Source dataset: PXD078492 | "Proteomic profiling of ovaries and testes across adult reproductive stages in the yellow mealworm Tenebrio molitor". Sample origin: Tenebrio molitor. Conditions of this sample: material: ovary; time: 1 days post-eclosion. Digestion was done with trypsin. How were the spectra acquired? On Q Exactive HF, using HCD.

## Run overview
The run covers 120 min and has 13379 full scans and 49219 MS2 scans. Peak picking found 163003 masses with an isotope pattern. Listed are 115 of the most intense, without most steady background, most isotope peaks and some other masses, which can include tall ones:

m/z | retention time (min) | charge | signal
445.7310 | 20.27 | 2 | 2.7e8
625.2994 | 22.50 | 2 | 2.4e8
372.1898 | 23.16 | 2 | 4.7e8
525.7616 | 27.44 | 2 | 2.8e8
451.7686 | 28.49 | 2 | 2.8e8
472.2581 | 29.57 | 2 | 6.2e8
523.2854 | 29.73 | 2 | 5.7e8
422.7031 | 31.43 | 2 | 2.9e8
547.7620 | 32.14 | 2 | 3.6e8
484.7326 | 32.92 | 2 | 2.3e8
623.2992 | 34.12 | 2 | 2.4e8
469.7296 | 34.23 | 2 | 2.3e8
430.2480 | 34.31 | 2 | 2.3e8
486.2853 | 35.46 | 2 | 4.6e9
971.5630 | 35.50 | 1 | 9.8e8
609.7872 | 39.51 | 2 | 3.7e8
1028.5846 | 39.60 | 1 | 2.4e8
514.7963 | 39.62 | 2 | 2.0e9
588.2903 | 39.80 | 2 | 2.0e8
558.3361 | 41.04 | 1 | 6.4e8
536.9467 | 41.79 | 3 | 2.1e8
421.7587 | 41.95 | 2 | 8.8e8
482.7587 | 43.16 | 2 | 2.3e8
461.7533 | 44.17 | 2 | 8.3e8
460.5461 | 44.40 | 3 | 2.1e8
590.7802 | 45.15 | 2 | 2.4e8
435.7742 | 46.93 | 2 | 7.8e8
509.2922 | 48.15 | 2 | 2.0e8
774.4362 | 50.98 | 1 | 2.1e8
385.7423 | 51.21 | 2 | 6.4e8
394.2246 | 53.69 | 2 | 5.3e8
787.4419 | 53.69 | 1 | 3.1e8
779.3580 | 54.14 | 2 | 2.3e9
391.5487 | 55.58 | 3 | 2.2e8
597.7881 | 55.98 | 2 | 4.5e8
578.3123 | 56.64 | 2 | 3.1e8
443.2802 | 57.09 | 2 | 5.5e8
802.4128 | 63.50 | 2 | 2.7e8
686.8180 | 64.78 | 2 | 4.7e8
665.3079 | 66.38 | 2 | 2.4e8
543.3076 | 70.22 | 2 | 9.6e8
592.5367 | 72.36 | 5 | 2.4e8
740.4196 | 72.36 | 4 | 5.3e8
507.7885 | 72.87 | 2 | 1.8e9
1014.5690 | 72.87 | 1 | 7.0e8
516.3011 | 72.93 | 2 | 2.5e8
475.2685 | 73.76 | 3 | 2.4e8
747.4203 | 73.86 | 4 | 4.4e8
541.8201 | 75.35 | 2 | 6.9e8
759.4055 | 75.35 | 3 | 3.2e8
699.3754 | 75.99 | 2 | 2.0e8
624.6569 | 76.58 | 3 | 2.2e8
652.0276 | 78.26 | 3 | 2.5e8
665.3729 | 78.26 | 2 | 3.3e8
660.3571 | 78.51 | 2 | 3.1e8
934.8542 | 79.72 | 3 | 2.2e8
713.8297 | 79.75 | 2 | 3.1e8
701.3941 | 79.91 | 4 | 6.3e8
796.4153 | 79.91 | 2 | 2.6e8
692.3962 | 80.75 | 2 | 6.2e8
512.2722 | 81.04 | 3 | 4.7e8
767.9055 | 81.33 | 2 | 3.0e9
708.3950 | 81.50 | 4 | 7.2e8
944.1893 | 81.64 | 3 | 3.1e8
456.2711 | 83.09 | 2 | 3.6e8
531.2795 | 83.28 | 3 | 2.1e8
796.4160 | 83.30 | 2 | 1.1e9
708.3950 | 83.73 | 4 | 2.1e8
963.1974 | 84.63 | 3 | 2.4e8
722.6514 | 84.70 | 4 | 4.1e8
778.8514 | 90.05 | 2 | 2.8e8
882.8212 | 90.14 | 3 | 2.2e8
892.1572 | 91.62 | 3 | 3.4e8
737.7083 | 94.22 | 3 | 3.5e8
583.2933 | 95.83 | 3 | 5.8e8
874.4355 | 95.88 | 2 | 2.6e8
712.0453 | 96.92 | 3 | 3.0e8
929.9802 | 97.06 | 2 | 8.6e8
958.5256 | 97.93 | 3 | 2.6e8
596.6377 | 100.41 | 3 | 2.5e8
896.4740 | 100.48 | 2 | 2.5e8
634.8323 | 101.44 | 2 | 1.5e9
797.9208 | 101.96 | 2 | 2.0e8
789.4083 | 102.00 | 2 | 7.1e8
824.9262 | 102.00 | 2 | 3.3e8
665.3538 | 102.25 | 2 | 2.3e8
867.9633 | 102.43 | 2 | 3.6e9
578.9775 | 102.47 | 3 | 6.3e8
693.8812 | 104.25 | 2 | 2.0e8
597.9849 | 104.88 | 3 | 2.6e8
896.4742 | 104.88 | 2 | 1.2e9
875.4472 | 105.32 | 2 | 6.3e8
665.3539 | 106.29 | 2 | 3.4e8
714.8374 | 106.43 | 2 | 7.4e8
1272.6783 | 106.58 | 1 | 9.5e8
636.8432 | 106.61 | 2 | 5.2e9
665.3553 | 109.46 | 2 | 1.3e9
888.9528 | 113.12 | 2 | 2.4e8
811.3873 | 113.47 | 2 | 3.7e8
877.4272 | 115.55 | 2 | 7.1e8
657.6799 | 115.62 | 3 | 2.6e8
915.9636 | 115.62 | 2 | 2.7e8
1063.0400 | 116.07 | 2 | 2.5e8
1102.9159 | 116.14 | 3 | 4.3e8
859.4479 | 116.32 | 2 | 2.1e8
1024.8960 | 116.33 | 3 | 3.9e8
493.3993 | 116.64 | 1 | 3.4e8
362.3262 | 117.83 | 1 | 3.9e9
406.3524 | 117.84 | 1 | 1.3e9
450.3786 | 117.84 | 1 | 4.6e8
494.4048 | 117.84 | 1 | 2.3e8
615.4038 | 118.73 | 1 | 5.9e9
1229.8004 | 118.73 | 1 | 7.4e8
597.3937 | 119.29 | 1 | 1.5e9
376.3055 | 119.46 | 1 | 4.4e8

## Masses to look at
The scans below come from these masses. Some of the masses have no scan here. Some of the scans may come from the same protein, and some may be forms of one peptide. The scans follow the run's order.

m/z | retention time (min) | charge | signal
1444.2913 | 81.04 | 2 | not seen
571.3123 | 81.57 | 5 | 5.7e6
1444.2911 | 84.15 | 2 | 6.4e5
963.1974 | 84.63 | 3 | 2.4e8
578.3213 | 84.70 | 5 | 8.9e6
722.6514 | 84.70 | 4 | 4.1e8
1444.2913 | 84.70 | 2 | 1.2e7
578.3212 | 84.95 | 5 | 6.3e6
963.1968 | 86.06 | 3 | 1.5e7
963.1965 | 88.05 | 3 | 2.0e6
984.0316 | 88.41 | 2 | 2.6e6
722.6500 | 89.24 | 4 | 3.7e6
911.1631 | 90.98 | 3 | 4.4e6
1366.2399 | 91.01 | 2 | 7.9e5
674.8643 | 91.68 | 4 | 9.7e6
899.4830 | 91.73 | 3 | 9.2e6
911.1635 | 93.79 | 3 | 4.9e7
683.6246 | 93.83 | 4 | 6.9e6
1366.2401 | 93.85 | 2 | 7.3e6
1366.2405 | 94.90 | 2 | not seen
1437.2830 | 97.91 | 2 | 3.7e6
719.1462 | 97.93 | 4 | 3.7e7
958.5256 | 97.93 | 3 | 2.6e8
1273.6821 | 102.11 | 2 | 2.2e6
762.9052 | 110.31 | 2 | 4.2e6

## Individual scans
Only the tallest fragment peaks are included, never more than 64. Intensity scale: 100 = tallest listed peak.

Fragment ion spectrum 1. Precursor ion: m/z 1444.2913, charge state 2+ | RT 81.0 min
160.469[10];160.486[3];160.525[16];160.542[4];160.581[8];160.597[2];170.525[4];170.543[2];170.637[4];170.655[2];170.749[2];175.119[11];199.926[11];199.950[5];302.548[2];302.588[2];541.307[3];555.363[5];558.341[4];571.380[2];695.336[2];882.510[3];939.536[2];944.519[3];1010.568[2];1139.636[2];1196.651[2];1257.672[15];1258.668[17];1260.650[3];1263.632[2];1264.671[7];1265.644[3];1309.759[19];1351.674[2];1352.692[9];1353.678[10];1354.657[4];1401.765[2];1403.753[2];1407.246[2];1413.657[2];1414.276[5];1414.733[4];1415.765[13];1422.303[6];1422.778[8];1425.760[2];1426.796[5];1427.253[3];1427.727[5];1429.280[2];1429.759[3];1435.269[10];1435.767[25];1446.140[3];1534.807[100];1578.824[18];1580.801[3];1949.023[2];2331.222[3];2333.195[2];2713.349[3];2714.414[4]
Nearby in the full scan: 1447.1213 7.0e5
Sequences that fit:
1. VVISRPTGPSGQGNLDISVAGPNIPTK[Carbamidomethyl]R 40%
What each peak is: y1 (175.12) | y4-NH3 (541.31) | b5 (555.36) | y4 (558.34) | y7 (882.51) | y8 (939.54) | y9 (1010.57) | y11 (1196.65) | b26++ (1264.67) | y12 (1309.76) | precursor-H2O++ (1435.27) | precursor-NH3++ (1435.77) | b16 (1578.82) | b20 (1949.02) | y23 (2333.20)

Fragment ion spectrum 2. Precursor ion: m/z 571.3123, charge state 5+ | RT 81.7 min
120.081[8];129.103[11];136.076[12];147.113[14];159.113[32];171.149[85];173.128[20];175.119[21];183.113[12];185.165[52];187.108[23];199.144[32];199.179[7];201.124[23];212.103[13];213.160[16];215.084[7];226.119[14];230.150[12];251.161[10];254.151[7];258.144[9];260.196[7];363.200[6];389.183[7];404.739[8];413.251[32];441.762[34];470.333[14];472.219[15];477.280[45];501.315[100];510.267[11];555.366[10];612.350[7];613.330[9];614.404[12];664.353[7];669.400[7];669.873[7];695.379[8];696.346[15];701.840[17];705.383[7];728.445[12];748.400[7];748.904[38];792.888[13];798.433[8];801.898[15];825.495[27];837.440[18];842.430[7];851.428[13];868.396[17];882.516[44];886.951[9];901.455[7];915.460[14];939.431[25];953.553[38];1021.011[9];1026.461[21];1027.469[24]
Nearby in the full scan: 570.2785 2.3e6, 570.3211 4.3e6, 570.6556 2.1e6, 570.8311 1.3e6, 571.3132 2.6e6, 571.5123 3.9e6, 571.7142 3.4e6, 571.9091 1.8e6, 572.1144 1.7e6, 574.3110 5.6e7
Sequences that fit:
1. VVISRPTGPSGQGNLDISVAGPNIPTKR with a sodium ion in place of a proton (+21.982 Da) (unlocalised) 40%
What each peak is: internal SV-CO (159.11) | a2 (171.15) | internal IS-CO (173.13) | y1 (175.12) | internal IS-H2O (183.11) | internal VI-CO (185.17) | internal SV (187.11) | b2 (199.14) | internal IS (201.12) | internal PN (212.10) | internal VI (213.16) | internal AGP (226.12) | internal TK (230.15) | y4++ (251.16) | internal SVA (258.14) | y7-NH3++ (404.74) | y7++ (413.25) | y8++ (441.76) | y9++ (477.28) | y4 (501.32) | b5 (555.37) | y5 (614.40) | y13++ (695.38) | y6 (728.45) | y7 (825.50) | y8 (882.52) | y9 (953.55)

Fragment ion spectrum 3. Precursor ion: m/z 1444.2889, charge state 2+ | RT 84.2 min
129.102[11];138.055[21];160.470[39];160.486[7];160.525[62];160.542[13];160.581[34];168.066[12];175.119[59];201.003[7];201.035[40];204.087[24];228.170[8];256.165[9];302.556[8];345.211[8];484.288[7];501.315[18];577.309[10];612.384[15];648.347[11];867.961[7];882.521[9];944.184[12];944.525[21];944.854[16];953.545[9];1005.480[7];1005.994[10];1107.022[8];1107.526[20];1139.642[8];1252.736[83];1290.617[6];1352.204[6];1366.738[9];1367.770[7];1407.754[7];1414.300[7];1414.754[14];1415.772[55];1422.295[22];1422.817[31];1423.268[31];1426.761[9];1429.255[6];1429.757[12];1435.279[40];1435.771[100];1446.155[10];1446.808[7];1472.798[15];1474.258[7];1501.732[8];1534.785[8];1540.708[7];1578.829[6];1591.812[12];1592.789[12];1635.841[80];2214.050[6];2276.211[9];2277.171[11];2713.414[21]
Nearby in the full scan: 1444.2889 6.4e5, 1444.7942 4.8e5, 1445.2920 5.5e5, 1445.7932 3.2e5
Sequences that fit:
1. [Carbamidomethyl]-VVISRPTGPSGQGNLDISVAGPNIPTKR 40%
What each peak is: a1 (129.10) | y1 (175.12) | a2 (228.17) | b2 (256.17) | y4-NH3 (484.29) | y4 (501.32) | b5 (612.38) | y8 (882.52) | y9 (953.55) | y11 (1139.64) | y12 (1252.74) | y13 (1367.77) | b14 (1407.75) | precursor-H2O++ (1435.28) | precursor-NH3++ (1435.77) | b16 (1635.84) | y23 (2276.21) | b27 (2713.41)

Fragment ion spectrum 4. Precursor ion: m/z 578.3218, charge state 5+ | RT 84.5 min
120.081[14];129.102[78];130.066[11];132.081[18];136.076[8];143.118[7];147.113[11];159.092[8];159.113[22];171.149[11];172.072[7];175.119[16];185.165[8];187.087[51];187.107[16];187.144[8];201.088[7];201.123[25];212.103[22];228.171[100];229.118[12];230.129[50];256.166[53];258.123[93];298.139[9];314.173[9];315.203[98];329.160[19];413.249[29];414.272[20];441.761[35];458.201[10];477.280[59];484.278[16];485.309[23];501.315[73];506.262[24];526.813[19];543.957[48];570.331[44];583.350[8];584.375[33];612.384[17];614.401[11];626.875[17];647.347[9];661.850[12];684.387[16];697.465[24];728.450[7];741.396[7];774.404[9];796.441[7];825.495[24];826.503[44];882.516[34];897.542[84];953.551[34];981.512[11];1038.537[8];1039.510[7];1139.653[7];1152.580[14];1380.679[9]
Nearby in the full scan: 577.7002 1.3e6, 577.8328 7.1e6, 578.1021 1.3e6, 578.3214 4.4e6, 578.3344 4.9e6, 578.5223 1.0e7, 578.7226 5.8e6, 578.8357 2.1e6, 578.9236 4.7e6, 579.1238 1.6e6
Sequences that fit:
1. [Carbamidomethyl]-VVISRPTGPSGQGNLDISVAGPNIPTKR 70%
What each peak is: a1 (129.10) | internal SV-CO (159.11) | internal GN (172.07) | y1 (175.12) | internal SV (187.11) | internal IS (201.12) | internal PN (212.10) | a2 (228.17) | internal LD (229.12) | b2 (256.17) | y7++ (413.25) | y8++ (441.76) | y9++ (477.28) | y4 (501.32) | y10++ (526.81) | y11++ (570.33) | b5 (612.38) | y5 (614.40) | y12++ (626.88) | b13++ (647.35) | y13++ (684.39) | y7 (825.50) | y8 (882.52) | y9 (953.55) | y11 (1139.65)

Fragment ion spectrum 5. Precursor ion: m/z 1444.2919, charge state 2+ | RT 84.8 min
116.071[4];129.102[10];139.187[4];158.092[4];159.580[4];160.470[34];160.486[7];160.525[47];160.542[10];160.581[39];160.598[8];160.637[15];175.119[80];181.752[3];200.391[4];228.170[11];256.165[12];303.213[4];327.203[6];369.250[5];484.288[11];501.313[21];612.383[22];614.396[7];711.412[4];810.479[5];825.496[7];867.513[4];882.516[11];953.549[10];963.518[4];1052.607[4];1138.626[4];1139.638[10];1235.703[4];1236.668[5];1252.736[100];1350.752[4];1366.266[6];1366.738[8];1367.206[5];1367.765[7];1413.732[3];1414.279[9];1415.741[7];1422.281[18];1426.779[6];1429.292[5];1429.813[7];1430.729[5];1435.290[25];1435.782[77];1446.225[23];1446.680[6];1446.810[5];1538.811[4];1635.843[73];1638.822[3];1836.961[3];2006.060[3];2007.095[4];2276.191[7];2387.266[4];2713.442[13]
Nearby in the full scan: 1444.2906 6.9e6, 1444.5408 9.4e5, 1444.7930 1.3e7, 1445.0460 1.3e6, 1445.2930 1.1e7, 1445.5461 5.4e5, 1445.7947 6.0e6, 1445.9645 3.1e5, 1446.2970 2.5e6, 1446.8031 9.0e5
Sequences that fit:
1. [Carbamidomethyl]-VVISRPTGPSGQGNLDISVAGPNIPTKR 75%
What each peak is: a1 (129.10) | y1-NH3 (158.09) | y1 (175.12) | a2 (228.17) | b2 (256.17) | y2 (303.21) | internal PTK (327.20) | b3 (369.25) | y4-NH3 (484.29) | y4 (501.31) | b5 (612.38) | y5 (614.40) | y6-NH3 (711.41) | b7 (810.48) | y7 (825.50) | b8 (867.51) | y8 (882.52) | y9 (953.55) | y10 (1052.61) | y11 (1139.64) | y12-NH3 (1235.70) | b12 (1236.67) | y12 (1252.74) | y13-NH3 (1350.75) | y13 (1367.77) | precursor-H2O++ (1435.29) | precursor-NH3++ (1435.78) | b16 (1635.84) | b20 (2006.06) | y23 (2276.19) | b24 (2387.27) | b27 (2713.44)

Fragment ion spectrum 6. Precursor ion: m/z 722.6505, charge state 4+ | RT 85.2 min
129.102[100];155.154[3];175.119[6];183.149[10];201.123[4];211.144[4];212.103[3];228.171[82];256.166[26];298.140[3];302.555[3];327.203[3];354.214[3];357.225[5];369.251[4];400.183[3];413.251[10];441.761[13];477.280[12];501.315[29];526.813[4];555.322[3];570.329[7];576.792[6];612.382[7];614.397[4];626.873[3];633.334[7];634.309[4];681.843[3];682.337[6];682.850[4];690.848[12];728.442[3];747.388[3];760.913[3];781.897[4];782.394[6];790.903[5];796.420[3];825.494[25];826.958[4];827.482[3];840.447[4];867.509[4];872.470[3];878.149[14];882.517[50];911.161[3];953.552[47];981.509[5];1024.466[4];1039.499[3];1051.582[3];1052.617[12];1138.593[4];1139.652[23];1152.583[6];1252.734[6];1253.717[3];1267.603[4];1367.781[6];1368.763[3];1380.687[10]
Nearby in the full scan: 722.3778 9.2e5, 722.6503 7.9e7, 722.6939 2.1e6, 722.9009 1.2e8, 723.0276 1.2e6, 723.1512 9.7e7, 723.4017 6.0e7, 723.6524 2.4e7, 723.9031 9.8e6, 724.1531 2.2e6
Sequences that fit:
1. [Carbamidomethyl]-VVISRPTGPSGQGNLDISVAGPNIPTKR 85%
What each peak is: a1 (129.10) | y1 (175.12) | internal IP-CO (183.15) | internal IS (201.12) | internal IP (211.14) | internal PN (212.10) | a2 (228.17) | b2 (256.17) | internal PTK (327.20) | internal ISR (357.23) | b3 (369.25) | internal GNLD (400.18) | y7++ (413.25) | y8++ (441.76) | y9++ (477.28) | y4 (501.32) | y10++ (526.81) | y11++ (570.33) | b5 (612.38) | y5 (614.40) | y12++ (626.87) | y6 (728.44) | b15++ (760.91) | y7 (825.49) | y25+++ (840.45) | b8 (867.51) | y26+++ (878.15) | y8 (882.52) | y27+++ (911.16) | y9 (953.55) | b10 (1051.58) | y10 (1052.62) | y23++ (1138.59) | y11 (1139.65) | y12 (1252.73)

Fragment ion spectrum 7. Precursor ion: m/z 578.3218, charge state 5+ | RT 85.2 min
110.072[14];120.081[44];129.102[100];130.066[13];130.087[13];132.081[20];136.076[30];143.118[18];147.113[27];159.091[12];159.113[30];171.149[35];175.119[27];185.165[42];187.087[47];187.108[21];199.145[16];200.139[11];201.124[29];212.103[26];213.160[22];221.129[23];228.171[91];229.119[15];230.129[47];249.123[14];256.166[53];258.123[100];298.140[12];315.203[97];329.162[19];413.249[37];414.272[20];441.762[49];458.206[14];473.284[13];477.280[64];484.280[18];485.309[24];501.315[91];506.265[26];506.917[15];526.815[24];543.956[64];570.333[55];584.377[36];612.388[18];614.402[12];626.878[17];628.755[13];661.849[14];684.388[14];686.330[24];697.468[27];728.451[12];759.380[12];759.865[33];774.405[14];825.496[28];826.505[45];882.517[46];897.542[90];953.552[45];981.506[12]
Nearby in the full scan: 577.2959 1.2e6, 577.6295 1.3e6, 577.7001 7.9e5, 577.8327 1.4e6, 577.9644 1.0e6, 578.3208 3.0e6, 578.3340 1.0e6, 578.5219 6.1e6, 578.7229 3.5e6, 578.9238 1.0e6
Sequences that fit:
1. [Carbamidomethyl]-VVISRPTGPSGQGNLDISVAGPNIPTKR 40%
What each peak is: a1 (129.10) | y1 (175.12) | a2 (228.17) | b2 (256.17) | y7++ (413.25) | y8++ (441.76) | y9++ (477.28) | y4 (501.32) | y10++ (526.82) | y11++ (570.33) | b5 (612.39) | y5 (614.40) | y12++ (626.88) | y13++ (684.39) | y6 (728.45) | y7 (825.50) | y8 (882.52) | y9 (953.55)

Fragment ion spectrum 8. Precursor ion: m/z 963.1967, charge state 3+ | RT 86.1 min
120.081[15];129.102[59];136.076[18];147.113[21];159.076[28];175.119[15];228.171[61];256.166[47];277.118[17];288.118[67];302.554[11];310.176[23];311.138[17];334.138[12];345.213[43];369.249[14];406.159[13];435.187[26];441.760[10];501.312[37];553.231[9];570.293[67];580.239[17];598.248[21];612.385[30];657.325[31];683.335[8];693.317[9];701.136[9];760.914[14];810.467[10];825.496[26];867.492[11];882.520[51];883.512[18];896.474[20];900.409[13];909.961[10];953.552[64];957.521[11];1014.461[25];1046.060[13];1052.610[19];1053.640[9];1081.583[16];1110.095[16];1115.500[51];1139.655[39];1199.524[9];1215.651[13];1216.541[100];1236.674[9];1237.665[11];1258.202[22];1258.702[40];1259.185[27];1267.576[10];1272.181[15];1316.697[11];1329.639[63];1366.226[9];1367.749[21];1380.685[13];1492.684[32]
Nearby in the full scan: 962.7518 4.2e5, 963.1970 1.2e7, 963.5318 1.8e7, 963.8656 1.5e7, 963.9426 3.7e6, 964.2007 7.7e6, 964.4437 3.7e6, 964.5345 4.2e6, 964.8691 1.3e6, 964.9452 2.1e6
The same neutral mass as scan 6, at another charge. The peaks in common include scan 6's y1, y4, y7, y8, y8++, y9, y10 and y11.
Sequences that fit:
1. [Carbamidomethyl]-VVISRPTGPSGQGNLDISVAGPNIPTKR 85%
What each peak is: a1 (129.10) | y1 (175.12) | a2 (228.17) | b2 (256.17) | b3 (369.25) | y8++ (441.76) | y4 (501.31) | b5 (612.39) | b15++ (760.91) | y7 (825.50) | b8 (867.49) | y8 (882.52) | b18-NH3++ (909.96) | y9 (953.55) | precursor-NH3+++ (957.52) | y10 (1052.61) | y22-NH3++ (1081.58) | y11 (1139.66) | b12 (1236.67) | y26++ (1316.70) | y27++ (1366.23) | y13 (1367.75)

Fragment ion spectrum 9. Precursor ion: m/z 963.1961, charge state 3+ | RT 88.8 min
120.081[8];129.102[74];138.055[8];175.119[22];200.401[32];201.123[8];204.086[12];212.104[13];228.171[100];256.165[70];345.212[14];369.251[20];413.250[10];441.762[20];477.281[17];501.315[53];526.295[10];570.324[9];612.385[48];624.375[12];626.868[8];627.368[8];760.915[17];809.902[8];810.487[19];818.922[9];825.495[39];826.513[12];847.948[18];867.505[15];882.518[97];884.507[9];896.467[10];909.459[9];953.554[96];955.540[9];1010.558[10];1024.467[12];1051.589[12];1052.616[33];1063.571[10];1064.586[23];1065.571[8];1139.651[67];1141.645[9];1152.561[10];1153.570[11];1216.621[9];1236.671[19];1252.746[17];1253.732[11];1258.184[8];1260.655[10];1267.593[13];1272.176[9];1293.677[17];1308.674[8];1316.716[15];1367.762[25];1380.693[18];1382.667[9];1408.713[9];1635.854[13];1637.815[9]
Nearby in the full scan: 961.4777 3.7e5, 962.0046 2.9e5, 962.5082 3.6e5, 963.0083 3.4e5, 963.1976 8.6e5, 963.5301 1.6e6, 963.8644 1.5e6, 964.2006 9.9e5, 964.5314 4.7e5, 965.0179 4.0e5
Same precursor as scan 8, but 3 min later. The peaks in common include that scan's y7, y8, y8++, y9, y10, y11, y13 and y26++.
Sequences that fit:
1. [Carbamidomethyl]-VVISRPTGPSGQGNLDISVAGPNIPTKR 75%
What each peak is: a1 (129.10) | y1 (175.12) | internal IS (201.12) | internal PN (212.10) | a2 (228.17) | b2 (256.17) | b3 (369.25) | y7++ (413.25) | y8++ (441.76) | y9++ (477.28) | y4 (501.32) | b10++ (526.30) | y11++ (570.32) | b5 (612.39) | y12++ (626.87) | y12++ 13C (627.37) | b15++ (760.92) | b16-NH3++ (809.90) | b7 (810.49) | y7 (825.50) | b8 (867.51) | y8 (882.52) | y9 (953.55) | b10 (1051.59) | y10 (1052.62) | y11 (1139.65) | b12 (1236.67) | y12 (1252.75) | b13 (1293.68) | y26++ (1316.72) | y13 (1367.76) | b16 (1635.85)

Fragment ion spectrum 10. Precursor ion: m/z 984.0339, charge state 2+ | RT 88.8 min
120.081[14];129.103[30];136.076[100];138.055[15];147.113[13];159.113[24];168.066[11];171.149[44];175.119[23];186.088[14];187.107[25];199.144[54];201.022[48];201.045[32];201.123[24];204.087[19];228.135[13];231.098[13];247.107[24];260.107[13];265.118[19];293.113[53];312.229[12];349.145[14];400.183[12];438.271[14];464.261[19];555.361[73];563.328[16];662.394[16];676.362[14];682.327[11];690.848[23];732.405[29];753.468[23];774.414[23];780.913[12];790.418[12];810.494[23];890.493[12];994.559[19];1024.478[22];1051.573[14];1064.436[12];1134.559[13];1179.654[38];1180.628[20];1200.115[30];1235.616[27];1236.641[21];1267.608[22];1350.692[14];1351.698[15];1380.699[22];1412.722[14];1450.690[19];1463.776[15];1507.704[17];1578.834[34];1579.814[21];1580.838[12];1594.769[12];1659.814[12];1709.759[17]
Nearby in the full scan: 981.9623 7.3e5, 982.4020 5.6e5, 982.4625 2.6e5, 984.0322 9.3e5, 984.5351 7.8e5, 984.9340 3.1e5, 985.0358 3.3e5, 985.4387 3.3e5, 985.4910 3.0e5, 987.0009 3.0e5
Sequences that fit:
1. VVISRPTGPSGQGNLDISVA 99%
What each peak is: a2 (171.15) | b2 (199.14) | b3 (312.23) | internal GNLD (400.18) | b5 (555.36) | b15++ (732.41) | b7 (753.47) | b16-H2O++ (780.91) | b8 (810.49) | b9-NH3 (890.49) | b10 (994.56) | b11 (1051.57) | b12 (1179.65) | b14 (1350.69) | b14 13C (1351.70) | y15 (1412.72) | b15 (1463.78) | b16 (1578.83)

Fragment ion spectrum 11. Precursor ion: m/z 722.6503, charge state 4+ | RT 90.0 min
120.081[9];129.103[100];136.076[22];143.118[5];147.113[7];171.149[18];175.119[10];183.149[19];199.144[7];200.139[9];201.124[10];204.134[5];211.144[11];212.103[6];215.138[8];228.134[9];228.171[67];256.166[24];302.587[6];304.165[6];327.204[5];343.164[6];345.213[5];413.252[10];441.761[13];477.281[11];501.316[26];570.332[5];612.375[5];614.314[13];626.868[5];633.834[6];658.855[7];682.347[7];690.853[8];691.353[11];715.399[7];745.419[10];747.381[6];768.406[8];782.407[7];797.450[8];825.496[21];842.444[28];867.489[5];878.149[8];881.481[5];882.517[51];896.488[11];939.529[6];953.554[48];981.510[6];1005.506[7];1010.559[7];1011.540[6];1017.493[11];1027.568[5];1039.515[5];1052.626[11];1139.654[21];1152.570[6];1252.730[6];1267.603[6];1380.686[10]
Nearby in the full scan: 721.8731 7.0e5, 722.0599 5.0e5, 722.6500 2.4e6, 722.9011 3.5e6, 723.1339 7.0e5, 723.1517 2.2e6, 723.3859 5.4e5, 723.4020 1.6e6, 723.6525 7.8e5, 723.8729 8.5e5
Sequences that fit:
1. [Carbamidomethyl]-VVISRPTGPSGQGNLDISVAGPNIPTKR 35%
What each peak is: a1 (129.10) | y1 (175.12) | internal IP-CO (183.15) | internal NL-CO (200.14) | internal IS (201.12) | internal IP (211.14) | internal PN (212.10) | internal NL (228.13) | a2 (228.17) | b2 (256.17) | internal PTK (327.20) | internal NLD (343.16) | y7++ (413.25) | y8++ (441.76) | y9++ (477.28) | y4 (501.32) | y11++ (570.33) | y12++ (626.87) | y7 (825.50) | y26+++ (878.15) | y17-H2O++ (881.48) | y8 (882.52) | y9 (953.55) | y10 (1052.63) | y11 (1139.65) | y12 (1252.73)

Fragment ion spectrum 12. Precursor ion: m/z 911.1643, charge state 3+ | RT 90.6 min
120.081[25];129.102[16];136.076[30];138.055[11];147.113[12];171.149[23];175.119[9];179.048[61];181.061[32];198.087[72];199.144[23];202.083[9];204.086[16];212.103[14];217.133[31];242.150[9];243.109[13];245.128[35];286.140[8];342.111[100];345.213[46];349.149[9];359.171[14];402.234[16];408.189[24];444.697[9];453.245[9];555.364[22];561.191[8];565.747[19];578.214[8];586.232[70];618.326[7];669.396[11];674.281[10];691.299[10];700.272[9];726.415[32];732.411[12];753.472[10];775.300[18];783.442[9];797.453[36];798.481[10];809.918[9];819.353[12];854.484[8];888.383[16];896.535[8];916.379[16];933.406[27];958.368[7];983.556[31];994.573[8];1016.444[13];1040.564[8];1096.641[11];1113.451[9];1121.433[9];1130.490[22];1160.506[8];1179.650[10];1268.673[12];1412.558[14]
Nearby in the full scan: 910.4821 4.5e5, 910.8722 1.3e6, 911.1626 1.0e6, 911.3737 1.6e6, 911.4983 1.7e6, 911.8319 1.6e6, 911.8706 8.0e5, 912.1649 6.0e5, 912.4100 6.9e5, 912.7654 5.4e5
Against scan 8, this peptide measures about 156.10 Da lighter. Moved by the same mass: that scan's y4 to 345.21 (y3 here), y7 to 669.40 (y6 here), y8 to 726.42 (y7 here), y9 to 797.45 (y8 here), y11 to 983.56 (y10 here).
Sequences that fit:
1. VVISRPTGPSGQGNLD[Carbamidomethyl]ISVAGPNIPTK 90%
What each peak is: y1-H2O (129.10) | y1 (147.11) | a2 (171.15) | b2 (199.14) | internal GQG (243.11) | y3 (345.21) | b5 (555.36) | y6 (669.40) | y7 (726.42) | b15++ (732.41) | b7 (753.47) | y8 (797.45) | b16-NH3++ (809.92) | y9 (896.54) | y10 (983.56) | b10 (994.57) | y11 (1096.64) | b12 (1179.65) | y12 (1268.67)

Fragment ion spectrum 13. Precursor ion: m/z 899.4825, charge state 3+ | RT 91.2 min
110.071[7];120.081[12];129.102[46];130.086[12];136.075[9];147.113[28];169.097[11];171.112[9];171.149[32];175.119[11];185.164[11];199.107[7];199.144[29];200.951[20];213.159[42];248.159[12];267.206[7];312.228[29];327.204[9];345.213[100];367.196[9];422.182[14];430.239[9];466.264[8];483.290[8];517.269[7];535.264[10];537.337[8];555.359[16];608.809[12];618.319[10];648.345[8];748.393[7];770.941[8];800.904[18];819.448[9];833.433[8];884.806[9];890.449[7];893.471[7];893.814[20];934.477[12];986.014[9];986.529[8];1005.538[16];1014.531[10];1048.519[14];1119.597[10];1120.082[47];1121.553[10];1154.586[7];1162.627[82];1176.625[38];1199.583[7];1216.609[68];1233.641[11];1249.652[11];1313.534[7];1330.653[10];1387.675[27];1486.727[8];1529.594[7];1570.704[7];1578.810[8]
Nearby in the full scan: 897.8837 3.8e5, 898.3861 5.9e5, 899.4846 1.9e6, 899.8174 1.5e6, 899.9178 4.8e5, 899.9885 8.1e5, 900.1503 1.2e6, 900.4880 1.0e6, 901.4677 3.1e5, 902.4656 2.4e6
Sequences that fit: unknown

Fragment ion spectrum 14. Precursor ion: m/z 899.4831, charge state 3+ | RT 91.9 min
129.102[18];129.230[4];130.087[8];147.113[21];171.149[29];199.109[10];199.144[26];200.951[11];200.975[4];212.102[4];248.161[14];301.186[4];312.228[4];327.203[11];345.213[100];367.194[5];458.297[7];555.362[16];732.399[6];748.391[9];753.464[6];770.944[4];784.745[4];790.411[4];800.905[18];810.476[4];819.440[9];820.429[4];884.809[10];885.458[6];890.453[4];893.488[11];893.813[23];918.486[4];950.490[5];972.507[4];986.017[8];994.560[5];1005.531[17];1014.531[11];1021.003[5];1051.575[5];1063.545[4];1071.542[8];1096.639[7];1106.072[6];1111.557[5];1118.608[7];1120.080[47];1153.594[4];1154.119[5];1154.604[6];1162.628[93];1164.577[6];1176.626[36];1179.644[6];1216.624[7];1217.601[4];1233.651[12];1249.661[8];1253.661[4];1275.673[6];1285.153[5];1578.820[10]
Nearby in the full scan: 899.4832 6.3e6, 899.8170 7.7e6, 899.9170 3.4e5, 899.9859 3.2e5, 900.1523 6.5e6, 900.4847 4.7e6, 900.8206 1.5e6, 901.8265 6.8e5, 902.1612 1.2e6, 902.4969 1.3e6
Compared with scan 12, this peptide measures about 35.04 Da lighter. Recurring here: scan 12's b5, b7, b10, b12, b15++, y1, y3 and y11. Shifted by that mass: that scan's y12 to 1233.65.
Sequences that fit:
1. VVISRPTGPSGQGNLDISVAGPNIPTK plus a sodium ion in place of a proton (+21.982 Da), site not determined 90%
What each peak is: y1-H2O (129.10) | y1-NH3 (130.09) | y1 (147.11) | a2 (171.15) | internal PT (199.11) | b2 (199.14) | internal PN (212.10) | y2 (248.16) | b3 (312.23) | y3-H2O (327.20) | y3 (345.21) | y4 (458.30) | b5 (555.36) | b15++ (732.40) | b7 (753.46) | b16++ (800.91) | b8 (810.48) | precursor-H2O+++ (893.49) | precursor-NH3+++ (893.81) | b19++ (950.49) | y20++ (972.51) | b20++ (986.02) | b10 (994.56) | b21-H2O++ (1005.53) | b21++ (1014.53) | b11 (1051.58) | y22++ (1071.54) | y11 (1096.64) | b23-NH3++ (1111.56) | b23++ (1120.08) | b12-NH3 (1162.63) | b24++ (1176.63) | b12 (1179.64) | y12-NH3 (1216.62) | y12 (1233.65) | y25++ (1249.66) | b26++ (1275.67)

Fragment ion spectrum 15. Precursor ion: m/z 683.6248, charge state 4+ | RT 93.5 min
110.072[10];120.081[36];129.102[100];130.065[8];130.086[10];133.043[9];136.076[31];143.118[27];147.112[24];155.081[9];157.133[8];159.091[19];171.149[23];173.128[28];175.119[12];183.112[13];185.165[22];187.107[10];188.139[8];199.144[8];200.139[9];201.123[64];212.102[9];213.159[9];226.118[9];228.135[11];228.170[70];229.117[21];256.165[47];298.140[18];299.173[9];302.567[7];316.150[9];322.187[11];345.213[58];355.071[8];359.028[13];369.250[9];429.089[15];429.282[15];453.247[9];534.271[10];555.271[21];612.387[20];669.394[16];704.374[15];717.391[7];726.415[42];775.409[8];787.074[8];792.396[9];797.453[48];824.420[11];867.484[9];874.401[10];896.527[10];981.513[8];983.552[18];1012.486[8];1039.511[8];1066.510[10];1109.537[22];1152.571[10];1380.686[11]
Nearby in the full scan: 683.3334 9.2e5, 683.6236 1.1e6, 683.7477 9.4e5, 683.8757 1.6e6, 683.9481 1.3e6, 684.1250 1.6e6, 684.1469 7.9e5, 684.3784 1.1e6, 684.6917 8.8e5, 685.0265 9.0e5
Sequences that fit:
1. [Carbamidomethyl]-VVISRPTGPSGQGNLDISVAGPNIPTK 35%
What each peak is: a1 (129.10) | y1-NH3 (130.09) | y1 (147.11) | internal GP (155.08) | internal IS-CO (173.13) | internal IS-H2O (183.11) | internal VI-CO (185.17) | internal SV (187.11) | internal NL-CO (200.14) | internal IS (201.12) | internal PN (212.10) | internal VI (213.16) | internal AGP (226.12) | internal NL (228.14) | a2 (228.17) | internal LD (229.12) | b2 (256.17) | internal DIS-H2O (298.14) | internal DIS (316.15) | y3 (345.21) | b3 (369.25) | b5 (612.39) | y6 (669.39) | b14++ (704.37) | y7 (726.42) | y8 (797.45) | y9 (896.53) | y10 (983.55)

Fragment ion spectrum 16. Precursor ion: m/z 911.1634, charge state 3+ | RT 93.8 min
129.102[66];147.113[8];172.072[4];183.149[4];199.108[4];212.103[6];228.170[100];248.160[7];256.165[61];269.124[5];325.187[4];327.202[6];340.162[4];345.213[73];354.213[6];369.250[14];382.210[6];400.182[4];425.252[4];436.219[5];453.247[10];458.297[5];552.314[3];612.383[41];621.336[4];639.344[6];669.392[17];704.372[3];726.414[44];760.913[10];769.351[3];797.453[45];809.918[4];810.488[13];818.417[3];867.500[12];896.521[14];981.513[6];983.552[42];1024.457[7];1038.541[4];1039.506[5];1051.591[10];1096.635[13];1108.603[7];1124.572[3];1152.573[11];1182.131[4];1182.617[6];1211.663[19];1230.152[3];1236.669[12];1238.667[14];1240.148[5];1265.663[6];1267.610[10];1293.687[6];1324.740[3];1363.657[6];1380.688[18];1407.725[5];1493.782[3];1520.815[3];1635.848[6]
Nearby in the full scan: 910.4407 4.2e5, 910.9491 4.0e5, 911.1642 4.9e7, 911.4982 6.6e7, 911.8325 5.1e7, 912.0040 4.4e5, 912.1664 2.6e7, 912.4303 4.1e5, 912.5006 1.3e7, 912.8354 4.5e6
Same precursor as scan 12, but 3 min later. A modification may sit on another residue here, which would move the fragments between the two sites. The peaks in common include that scan's y1, y3, y6, y7, y8, y9, y10 and y11.
Sequences that fit:
1. [Carbamidomethyl]-VVISRPTGPSGQGNLDISVAGPNIPTK 65%
What each peak is: a1 (129.10) | y1 (147.11) | internal GN (172.07) | internal PT (199.11) | internal PN (212.10) | a2 (228.17) | y2 (248.16) | b2 (256.17) | internal GPN (269.12) | internal PNI (325.19) | y3-H2O (327.20) | internal AGPN (340.16) | y3 (345.21) | b3 (369.25) | internal GPNI (382.21) | internal GNLD (400.18) | b8-H2O++ (425.25) | y4 (458.30) | b5 (612.38) | y6 (669.39) | b14++ (704.37) | y7 (726.41) | b15++ (760.91) | y8 (797.45) | b16-NH3++ (809.92) | b7 (810.49) | b16++ (818.42) | b8 (867.50) | y9 (896.52) | y10 (983.55) | b10 (1051.59) | y11 (1096.64) | b11 (1108.60) | y12 (1211.66) | y25-NH3++ (1230.15) | b12 (1236.67) | y25++ (1238.67) | b13 (1293.69) | y13 (1324.74) | b14 (1407.73) | b15 (1520.82) | b16 (1635.85)

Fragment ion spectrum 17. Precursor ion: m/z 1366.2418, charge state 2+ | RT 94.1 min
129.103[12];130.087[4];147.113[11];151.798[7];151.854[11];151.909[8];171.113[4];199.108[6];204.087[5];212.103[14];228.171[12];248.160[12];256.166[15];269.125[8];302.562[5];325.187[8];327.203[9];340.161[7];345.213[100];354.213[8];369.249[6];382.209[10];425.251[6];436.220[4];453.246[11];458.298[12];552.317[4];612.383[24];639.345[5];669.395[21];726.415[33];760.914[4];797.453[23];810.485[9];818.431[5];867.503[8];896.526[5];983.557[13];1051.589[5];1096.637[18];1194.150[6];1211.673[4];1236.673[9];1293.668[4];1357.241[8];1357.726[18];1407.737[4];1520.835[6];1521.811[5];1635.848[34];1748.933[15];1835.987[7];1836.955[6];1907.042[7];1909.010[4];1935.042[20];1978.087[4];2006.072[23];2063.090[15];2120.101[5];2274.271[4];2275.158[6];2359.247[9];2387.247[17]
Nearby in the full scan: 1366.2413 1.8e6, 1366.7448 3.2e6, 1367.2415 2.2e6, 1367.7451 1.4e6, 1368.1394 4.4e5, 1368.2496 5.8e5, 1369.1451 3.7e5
Same neutral mass as scan 12, at another charge, but 3 min later. A modification may sit on another residue here, which would move the fragments between the two sites. Recurring here: scan 12's y1, y3, y6, y7, y8, y9, y10 and y11.
Sequences that fit:
1. [Carbamidomethyl]-VVISRPTGPSGQGNLDISVAGPNIPTK 50%
What each peak is: a1 (129.10) | y1-NH3 (130.09) | y1 (147.11) | internal VA (171.11) | internal PT (199.11) | internal PN (212.10) | a2 (228.17) | y2 (248.16) | b2 (256.17) | internal GPN (269.13) | internal PNI (325.19) | y3-H2O (327.20) | internal AGPN (340.16) | y3 (345.21) | b3 (369.25) | internal GPNI (382.21) | y4 (458.30) | b5 (612.38) | y6 (669.40) | y7 (726.42) | b15++ (760.91) | y8 (797.45) | b7 (810.49) | b16++ (818.43) | b8 (867.50) | y9 (896.53) | y10 (983.56) | b10 (1051.59) | y11 (1096.64) | b24++ (1194.15) | y12 (1211.67) | b12 (1236.67) | precursor-H2O++ (1357.24) | precursor-NH3++ (1357.73) | b14 (1407.74) | b16 (1635.85) | b17 (1748.93) | a19 (1907.04) | b19 (1935.04) | a20 (1978.09) | b20 (2006.07) | b21 (2063.09) | y22 (2120.10)

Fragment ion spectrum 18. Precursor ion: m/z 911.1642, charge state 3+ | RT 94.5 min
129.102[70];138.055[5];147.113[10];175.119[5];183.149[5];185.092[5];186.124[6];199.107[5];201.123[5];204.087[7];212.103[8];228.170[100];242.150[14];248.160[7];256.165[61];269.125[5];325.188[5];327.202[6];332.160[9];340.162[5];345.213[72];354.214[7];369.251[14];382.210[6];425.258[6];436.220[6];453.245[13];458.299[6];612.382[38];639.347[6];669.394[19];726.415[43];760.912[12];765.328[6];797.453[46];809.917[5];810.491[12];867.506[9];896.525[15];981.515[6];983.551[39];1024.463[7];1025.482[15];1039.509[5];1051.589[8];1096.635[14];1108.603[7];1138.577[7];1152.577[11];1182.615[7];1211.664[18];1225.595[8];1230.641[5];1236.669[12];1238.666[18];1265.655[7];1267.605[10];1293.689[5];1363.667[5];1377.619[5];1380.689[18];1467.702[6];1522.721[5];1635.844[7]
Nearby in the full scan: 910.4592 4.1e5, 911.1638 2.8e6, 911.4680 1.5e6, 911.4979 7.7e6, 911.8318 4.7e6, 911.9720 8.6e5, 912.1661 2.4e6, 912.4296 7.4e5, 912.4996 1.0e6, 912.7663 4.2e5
The same precursor as scan 12, but 4 min later. A modification may sit on another residue here, which would move the fragments between the two sites. The peaks in common include that scan's y1, y3, y6, y7, y8, y9, y10 and y11.
Sequences that fit:
1. [Carbamidomethyl]-VVISRPTGPSGQGNLDISVAGPNIPTK 65%
What each peak is: a1 (129.10) | y1 (147.11) | internal PS (185.09) | internal PT (199.11) | internal IS (201.12) | internal PN (212.10) | a2 (228.17) | y2 (248.16) | b2 (256.17) | internal GPN (269.13) | internal PNI (325.19) | y3-H2O (327.20) | internal AGPN (340.16) | y3 (345.21) | b3 (369.25) | internal GPNI (382.21) | y4 (458.30) | b5 (612.38) | y6 (669.39) | y7 (726.42) | b15++ (760.91) | y8 (797.45) | b16-NH3++ (809.92) | b8 (867.51) | y9 (896.53) | y10 (983.55) | b10 (1051.59) | y11 (1096.64) | b11 (1108.60) | y12 (1211.66) | b12 (1236.67) | y25++ (1238.67) | b13 (1293.69) | b16 (1635.84)

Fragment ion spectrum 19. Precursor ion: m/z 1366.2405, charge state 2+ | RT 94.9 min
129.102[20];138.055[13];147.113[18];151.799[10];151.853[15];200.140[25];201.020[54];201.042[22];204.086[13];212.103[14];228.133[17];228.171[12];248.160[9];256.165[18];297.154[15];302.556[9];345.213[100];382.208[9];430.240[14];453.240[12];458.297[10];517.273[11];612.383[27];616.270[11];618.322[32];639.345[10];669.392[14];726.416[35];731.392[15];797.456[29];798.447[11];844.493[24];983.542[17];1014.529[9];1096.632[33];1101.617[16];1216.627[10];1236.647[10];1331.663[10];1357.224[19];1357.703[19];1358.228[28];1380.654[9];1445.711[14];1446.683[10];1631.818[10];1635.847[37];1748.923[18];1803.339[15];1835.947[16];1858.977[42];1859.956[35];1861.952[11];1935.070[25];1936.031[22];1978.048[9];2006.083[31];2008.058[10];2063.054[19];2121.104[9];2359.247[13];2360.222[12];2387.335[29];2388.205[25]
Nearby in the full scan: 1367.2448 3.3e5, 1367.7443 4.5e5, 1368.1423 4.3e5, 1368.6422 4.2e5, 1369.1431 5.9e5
The same neutral mass as scan 12, in a different charge state, but 4 min later. A modification may sit on another residue here, which would move the fragments between the two sites. Shared peaks include that scan's y1, y3, y6, y7, y8, y10 and y11.
Sequences that fit:
1. [Carbamidomethyl]-VVISRPTGPSGQGNLDISVAGPNIPTK 70%
What each peak is: a1 (129.10) | y1 (147.11) | internal NL-CO (200.14) | internal PN (212.10) | internal NL (228.13) | a2 (228.17) | y2 (248.16) | b2 (256.17) | y3 (345.21) | internal GPNI (382.21) | y4 (458.30) | b5 (612.38) | y6 (669.39) | y7 (726.42) | y8 (797.46) | y10 (983.54) | y11 (1096.63) | b12 (1236.65) | precursor-H2O++ (1357.22) | precursor-NH3++ (1357.70) | b16 (1635.85) | b17 (1748.92) | b18 (1835.95) | b20 (2006.08) | b21 (2063.05)

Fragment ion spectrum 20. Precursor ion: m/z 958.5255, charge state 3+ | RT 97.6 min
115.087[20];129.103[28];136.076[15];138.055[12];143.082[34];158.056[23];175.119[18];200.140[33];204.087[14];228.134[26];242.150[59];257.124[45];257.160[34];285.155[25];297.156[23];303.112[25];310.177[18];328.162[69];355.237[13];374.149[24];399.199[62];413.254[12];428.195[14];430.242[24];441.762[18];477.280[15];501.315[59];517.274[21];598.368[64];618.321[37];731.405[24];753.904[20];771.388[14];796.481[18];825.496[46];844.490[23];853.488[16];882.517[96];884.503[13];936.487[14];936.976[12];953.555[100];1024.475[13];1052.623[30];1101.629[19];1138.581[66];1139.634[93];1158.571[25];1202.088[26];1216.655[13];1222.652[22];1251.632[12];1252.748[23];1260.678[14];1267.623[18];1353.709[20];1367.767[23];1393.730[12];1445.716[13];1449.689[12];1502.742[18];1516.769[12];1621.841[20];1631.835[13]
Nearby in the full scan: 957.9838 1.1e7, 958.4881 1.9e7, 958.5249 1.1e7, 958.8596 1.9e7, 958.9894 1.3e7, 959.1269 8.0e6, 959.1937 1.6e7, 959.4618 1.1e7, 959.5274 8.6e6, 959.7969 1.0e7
Compared with scan 8, the neutral mass is about 14.01 Da lighter. Shared peaks include scan 8's y1, y4, y7, y8, y8++, y9, y10 and y13. Moved by the same mass: scan 8's b2 to 242.15, b3 to 355.24, b5 to 598.37, b8 to 853.49, b12 to 1222.65.
Sequences that fit:
1. [Carbamyl]-VVISRPTGPSGQGNLDISVAGPNIPTKR 85%
What each peak is: a1 (115.09) | b1 (143.08) | y1 (175.12) | internal NL-CO (200.14) | internal NL (228.13) | b2 (242.15) | internal GNL (285.16) | b3 (355.24) | y7++ (413.25) | y8++ (441.76) | y9++ (477.28) | y4 (501.32) | b5 (598.37) | b15++ (753.90) | y7 (825.50) | b8 (853.49) | y8 (882.52) | y9 (953.56) | y10 (1052.62) | y24++ (1216.66) | b12 (1222.65) | y12 (1252.75) | y13 (1367.77) | b14 (1393.73) | b16 (1621.84)

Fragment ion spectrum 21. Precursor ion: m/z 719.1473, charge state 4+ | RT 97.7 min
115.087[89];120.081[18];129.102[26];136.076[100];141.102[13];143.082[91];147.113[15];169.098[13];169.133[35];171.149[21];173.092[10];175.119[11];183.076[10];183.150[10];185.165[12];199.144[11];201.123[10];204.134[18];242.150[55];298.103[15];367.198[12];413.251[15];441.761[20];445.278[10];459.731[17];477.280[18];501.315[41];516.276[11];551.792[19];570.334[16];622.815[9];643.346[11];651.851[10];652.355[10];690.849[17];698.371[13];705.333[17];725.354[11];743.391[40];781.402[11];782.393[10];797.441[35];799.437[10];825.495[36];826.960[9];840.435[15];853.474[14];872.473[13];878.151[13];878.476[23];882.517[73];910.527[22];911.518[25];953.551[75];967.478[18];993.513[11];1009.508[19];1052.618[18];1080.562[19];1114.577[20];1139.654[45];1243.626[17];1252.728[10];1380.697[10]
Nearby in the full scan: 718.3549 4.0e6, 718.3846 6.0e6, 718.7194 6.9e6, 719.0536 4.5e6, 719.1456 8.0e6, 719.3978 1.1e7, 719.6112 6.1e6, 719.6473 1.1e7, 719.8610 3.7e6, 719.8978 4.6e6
Sequences that fit:
1. [Carbamyl]-VVISRPTGPSGQGNLDISVAGPNIPTKR 35%
What each peak is: a1 (115.09) | b1 (143.08) | y1 (175.12) | internal IS (201.12) | b2 (242.15) | y7++ (413.25) | y8++ (441.76) | y9++ (477.28) | y4 (501.32) | y11++ (570.33) | y7 (825.50) | y26+++ (878.15) | y8 (882.52) | y9 (953.55) | y10 (1052.62) | y11 (1139.65) | y12 (1252.73)

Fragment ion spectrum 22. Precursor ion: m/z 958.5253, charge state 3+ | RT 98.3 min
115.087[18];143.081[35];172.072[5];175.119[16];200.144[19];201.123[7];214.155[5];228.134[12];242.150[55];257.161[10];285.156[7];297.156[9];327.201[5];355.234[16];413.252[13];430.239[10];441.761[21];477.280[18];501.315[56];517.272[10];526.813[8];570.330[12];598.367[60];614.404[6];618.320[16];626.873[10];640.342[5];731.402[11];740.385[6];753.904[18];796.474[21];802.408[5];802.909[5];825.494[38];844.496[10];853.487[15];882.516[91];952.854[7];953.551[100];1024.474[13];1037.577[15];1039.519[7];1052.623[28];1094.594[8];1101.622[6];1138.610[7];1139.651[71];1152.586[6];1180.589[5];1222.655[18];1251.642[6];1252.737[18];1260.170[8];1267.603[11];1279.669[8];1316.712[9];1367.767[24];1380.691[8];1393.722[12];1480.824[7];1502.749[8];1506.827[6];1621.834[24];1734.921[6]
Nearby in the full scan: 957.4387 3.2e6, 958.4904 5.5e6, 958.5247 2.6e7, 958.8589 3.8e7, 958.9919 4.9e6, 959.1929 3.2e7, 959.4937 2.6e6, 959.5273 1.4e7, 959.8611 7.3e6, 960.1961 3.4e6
The same precursor as scan 20. Shared peaks include that scan's y7++, y8, y8++, y9, y9++, y10, y12 and y13.
Sequences that fit:
1. [Carbamyl]-VVISRPTGPSGQGNLDISVAGPNIPTKR 90%
What each peak is: a1 (115.09) | b1 (143.08) | internal GN (172.07) | y1 (175.12) | internal IS (201.12) | a2 (214.16) | internal NL (228.13) | b2 (242.15) | internal GNL (285.16) | internal PTK (327.20) | b3 (355.23) | y7++ (413.25) | y8++ (441.76) | y9++ (477.28) | y4 (501.32) | y10++ (526.81) | y11++ (570.33) | b5 (598.37) | y5 (614.40) | y12++ (626.87) | b13++ (640.34) | b15++ (753.90) | b7 (796.47) | b16-H2O++ (802.41) | b16-NH3++ (802.91) | y7 (825.49) | b8 (853.49) | y8 (882.52) | precursor-NH3+++ (952.85) | y9 (953.55) | b10 (1037.58) | y10 (1052.62) | b11 (1094.59) | y23++ (1138.61) | y11 (1139.65) | b12 (1222.66) | y12 (1252.74) | y25++ (1260.17) | b13 (1279.67) | y26++ (1316.71) | y13 (1367.77) | b14 (1393.72) | b16 (1621.83) | b17 (1734.92)

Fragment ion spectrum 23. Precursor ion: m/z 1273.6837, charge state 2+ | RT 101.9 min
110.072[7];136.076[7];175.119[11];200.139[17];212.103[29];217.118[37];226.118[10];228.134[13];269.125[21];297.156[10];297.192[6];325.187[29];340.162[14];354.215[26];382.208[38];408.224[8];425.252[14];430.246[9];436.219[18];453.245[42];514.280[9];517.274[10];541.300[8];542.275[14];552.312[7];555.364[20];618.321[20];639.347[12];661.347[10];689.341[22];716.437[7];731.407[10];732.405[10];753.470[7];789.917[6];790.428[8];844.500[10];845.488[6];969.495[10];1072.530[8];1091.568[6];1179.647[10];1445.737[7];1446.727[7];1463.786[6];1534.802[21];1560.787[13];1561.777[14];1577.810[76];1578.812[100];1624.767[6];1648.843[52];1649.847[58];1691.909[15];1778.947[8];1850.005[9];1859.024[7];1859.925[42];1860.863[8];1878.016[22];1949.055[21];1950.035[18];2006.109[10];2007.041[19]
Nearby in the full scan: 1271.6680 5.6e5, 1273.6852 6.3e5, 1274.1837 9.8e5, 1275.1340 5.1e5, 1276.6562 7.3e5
Compared with scan 12, the neutral mass is about 185.12 Da lighter. Shared peaks include that scan's b5, b7, b12 and b15++. Shifted by that mass: that scan's y7 to 541.30 (y5 here).
Sequences that fit:
1. VVISRPTGPSGQGNLDISVAGPNIPT 90%
What each peak is: y2 (217.12) | internal AGP (226.12) | internal VAG (228.13) | internal GPN (269.13) | internal PNI (325.19) | internal AGPN (340.16) | internal GPNI (382.21) | y5 (541.30) | b5 (555.36) | b15++ (732.41) | b7 (753.47) | b16++ (789.92) | b12 (1179.65) | b15 (1463.79) | y16-H2O (1534.80) | b16 (1578.81) | b17 (1691.91) | b18 (1778.95) | b19 (1878.02) | b20 (1949.06)

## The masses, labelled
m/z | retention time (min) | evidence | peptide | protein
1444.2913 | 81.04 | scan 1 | VVISRPTGPSGQGNLDISVAGPNIPTK[Carbamidomethyl]R (only a guess) | enp-2, if the peptide is right
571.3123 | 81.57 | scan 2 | VVISRPTGPSGQGNLDISVAGPNIPTKR + a sodium ion in place of a proton (+21.982 Da) (site open) (only a guess) | enp-2, if the peptide is right
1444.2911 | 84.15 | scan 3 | [Carbamidomethyl]-VVISRPTGPSGQGNLDISVAGPNIPTKR (only a guess) | enp-2, if the peptide is right
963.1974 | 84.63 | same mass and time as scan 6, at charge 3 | [Carbamidomethyl]-VVISRPTGPSGQGNLDISVAGPNIPTKR | enp-2
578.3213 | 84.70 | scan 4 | [Carbamidomethyl]-VVISRPTGPSGQGNLDISVAGPNIPTKR (uncertain) | enp-2, if the peptide is right
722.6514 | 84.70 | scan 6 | [Carbamidomethyl]-VVISRPTGPSGQGNLDISVAGPNIPTKR | enp-2
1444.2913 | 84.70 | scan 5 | [Carbamidomethyl]-VVISRPTGPSGQGNLDISVAGPNIPTKR (uncertain) | enp-2, if the peptide is right
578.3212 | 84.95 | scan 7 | [Carbamidomethyl]-VVISRPTGPSGQGNLDISVAGPNIPTKR (only a guess) | enp-2, if the peptide is right
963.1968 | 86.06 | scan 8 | [Carbamidomethyl]-VVISRPTGPSGQGNLDISVAGPNIPTKR | enp-2
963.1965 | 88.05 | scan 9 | [Carbamidomethyl]-VVISRPTGPSGQGNLDISVAGPNIPTKR (uncertain) | enp-2, if the peptide is right
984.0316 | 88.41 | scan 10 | VVISRPTGPSGQGNLDISVA | enp-2
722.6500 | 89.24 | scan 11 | [Carbamidomethyl]-VVISRPTGPSGQGNLDISVAGPNIPTKR (only a guess) | enp-2, if the peptide is right
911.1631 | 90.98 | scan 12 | VVISRPTGPSGQGNLD[Carbamidomethyl]ISVAGPNIPTK | enp-2
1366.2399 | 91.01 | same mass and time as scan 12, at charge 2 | VVISRPTGPSGQGNLD[Carbamidomethyl]ISVAGPNIPTK | enp-2
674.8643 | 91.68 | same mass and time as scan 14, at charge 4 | VVISRPTGPSGQGNLDISVAGPNIPTK and a sodium ion in place of a proton (+21.982 Da), position not fixed by the fragments | enp-2
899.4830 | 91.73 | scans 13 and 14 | VVISRPTGPSGQGNLDISVAGPNIPTK + a sodium ion in place of a proton (+21.982 Da) (site open) | enp-2
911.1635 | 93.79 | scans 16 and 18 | [Carbamidomethyl]-VVISRPTGPSGQGNLDISVAGPNIPTK (uncertain) | enp-2, if the peptide is right
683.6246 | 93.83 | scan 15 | [Carbamidomethyl]-VVISRPTGPSGQGNLDISVAGPNIPTK (only a guess) | enp-2, if the peptide is right
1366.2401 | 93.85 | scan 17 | [Carbamidomethyl]-VVISRPTGPSGQGNLDISVAGPNIPTK (uncertain) | enp-2, if the peptide is right
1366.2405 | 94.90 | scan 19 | [Carbamidomethyl]-VVISRPTGPSGQGNLDISVAGPNIPTK (uncertain) | enp-2, if the peptide is right
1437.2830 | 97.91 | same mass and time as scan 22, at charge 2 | [Carbamyl]-VVISRPTGPSGQGNLDISVAGPNIPTKR | enp-2
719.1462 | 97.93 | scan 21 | [Carbamyl]-VVISRPTGPSGQGNLDISVAGPNIPTKR (only a guess) | enp-2, if the peptide is right
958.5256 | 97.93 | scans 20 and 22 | [Carbamyl]-VVISRPTGPSGQGNLDISVAGPNIPTKR | enp-2
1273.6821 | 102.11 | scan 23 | VVISRPTGPSGQGNLDISVAGPNIPT | enp-2
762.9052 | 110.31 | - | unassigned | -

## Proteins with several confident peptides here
- Scans 6, 8, 10, 12, 14, 20, 22 and 23: 4 peptides of 56 kDa early-staged encapsulation-inducing protein (enp-2, Q9Y1W6). These scans cover residues 42-69 of its 579 residues. Scans 1, 2, 3, 4, 5, 7, 9, 11, 15, 16, 17, 18, 19 and 21 may belong here too.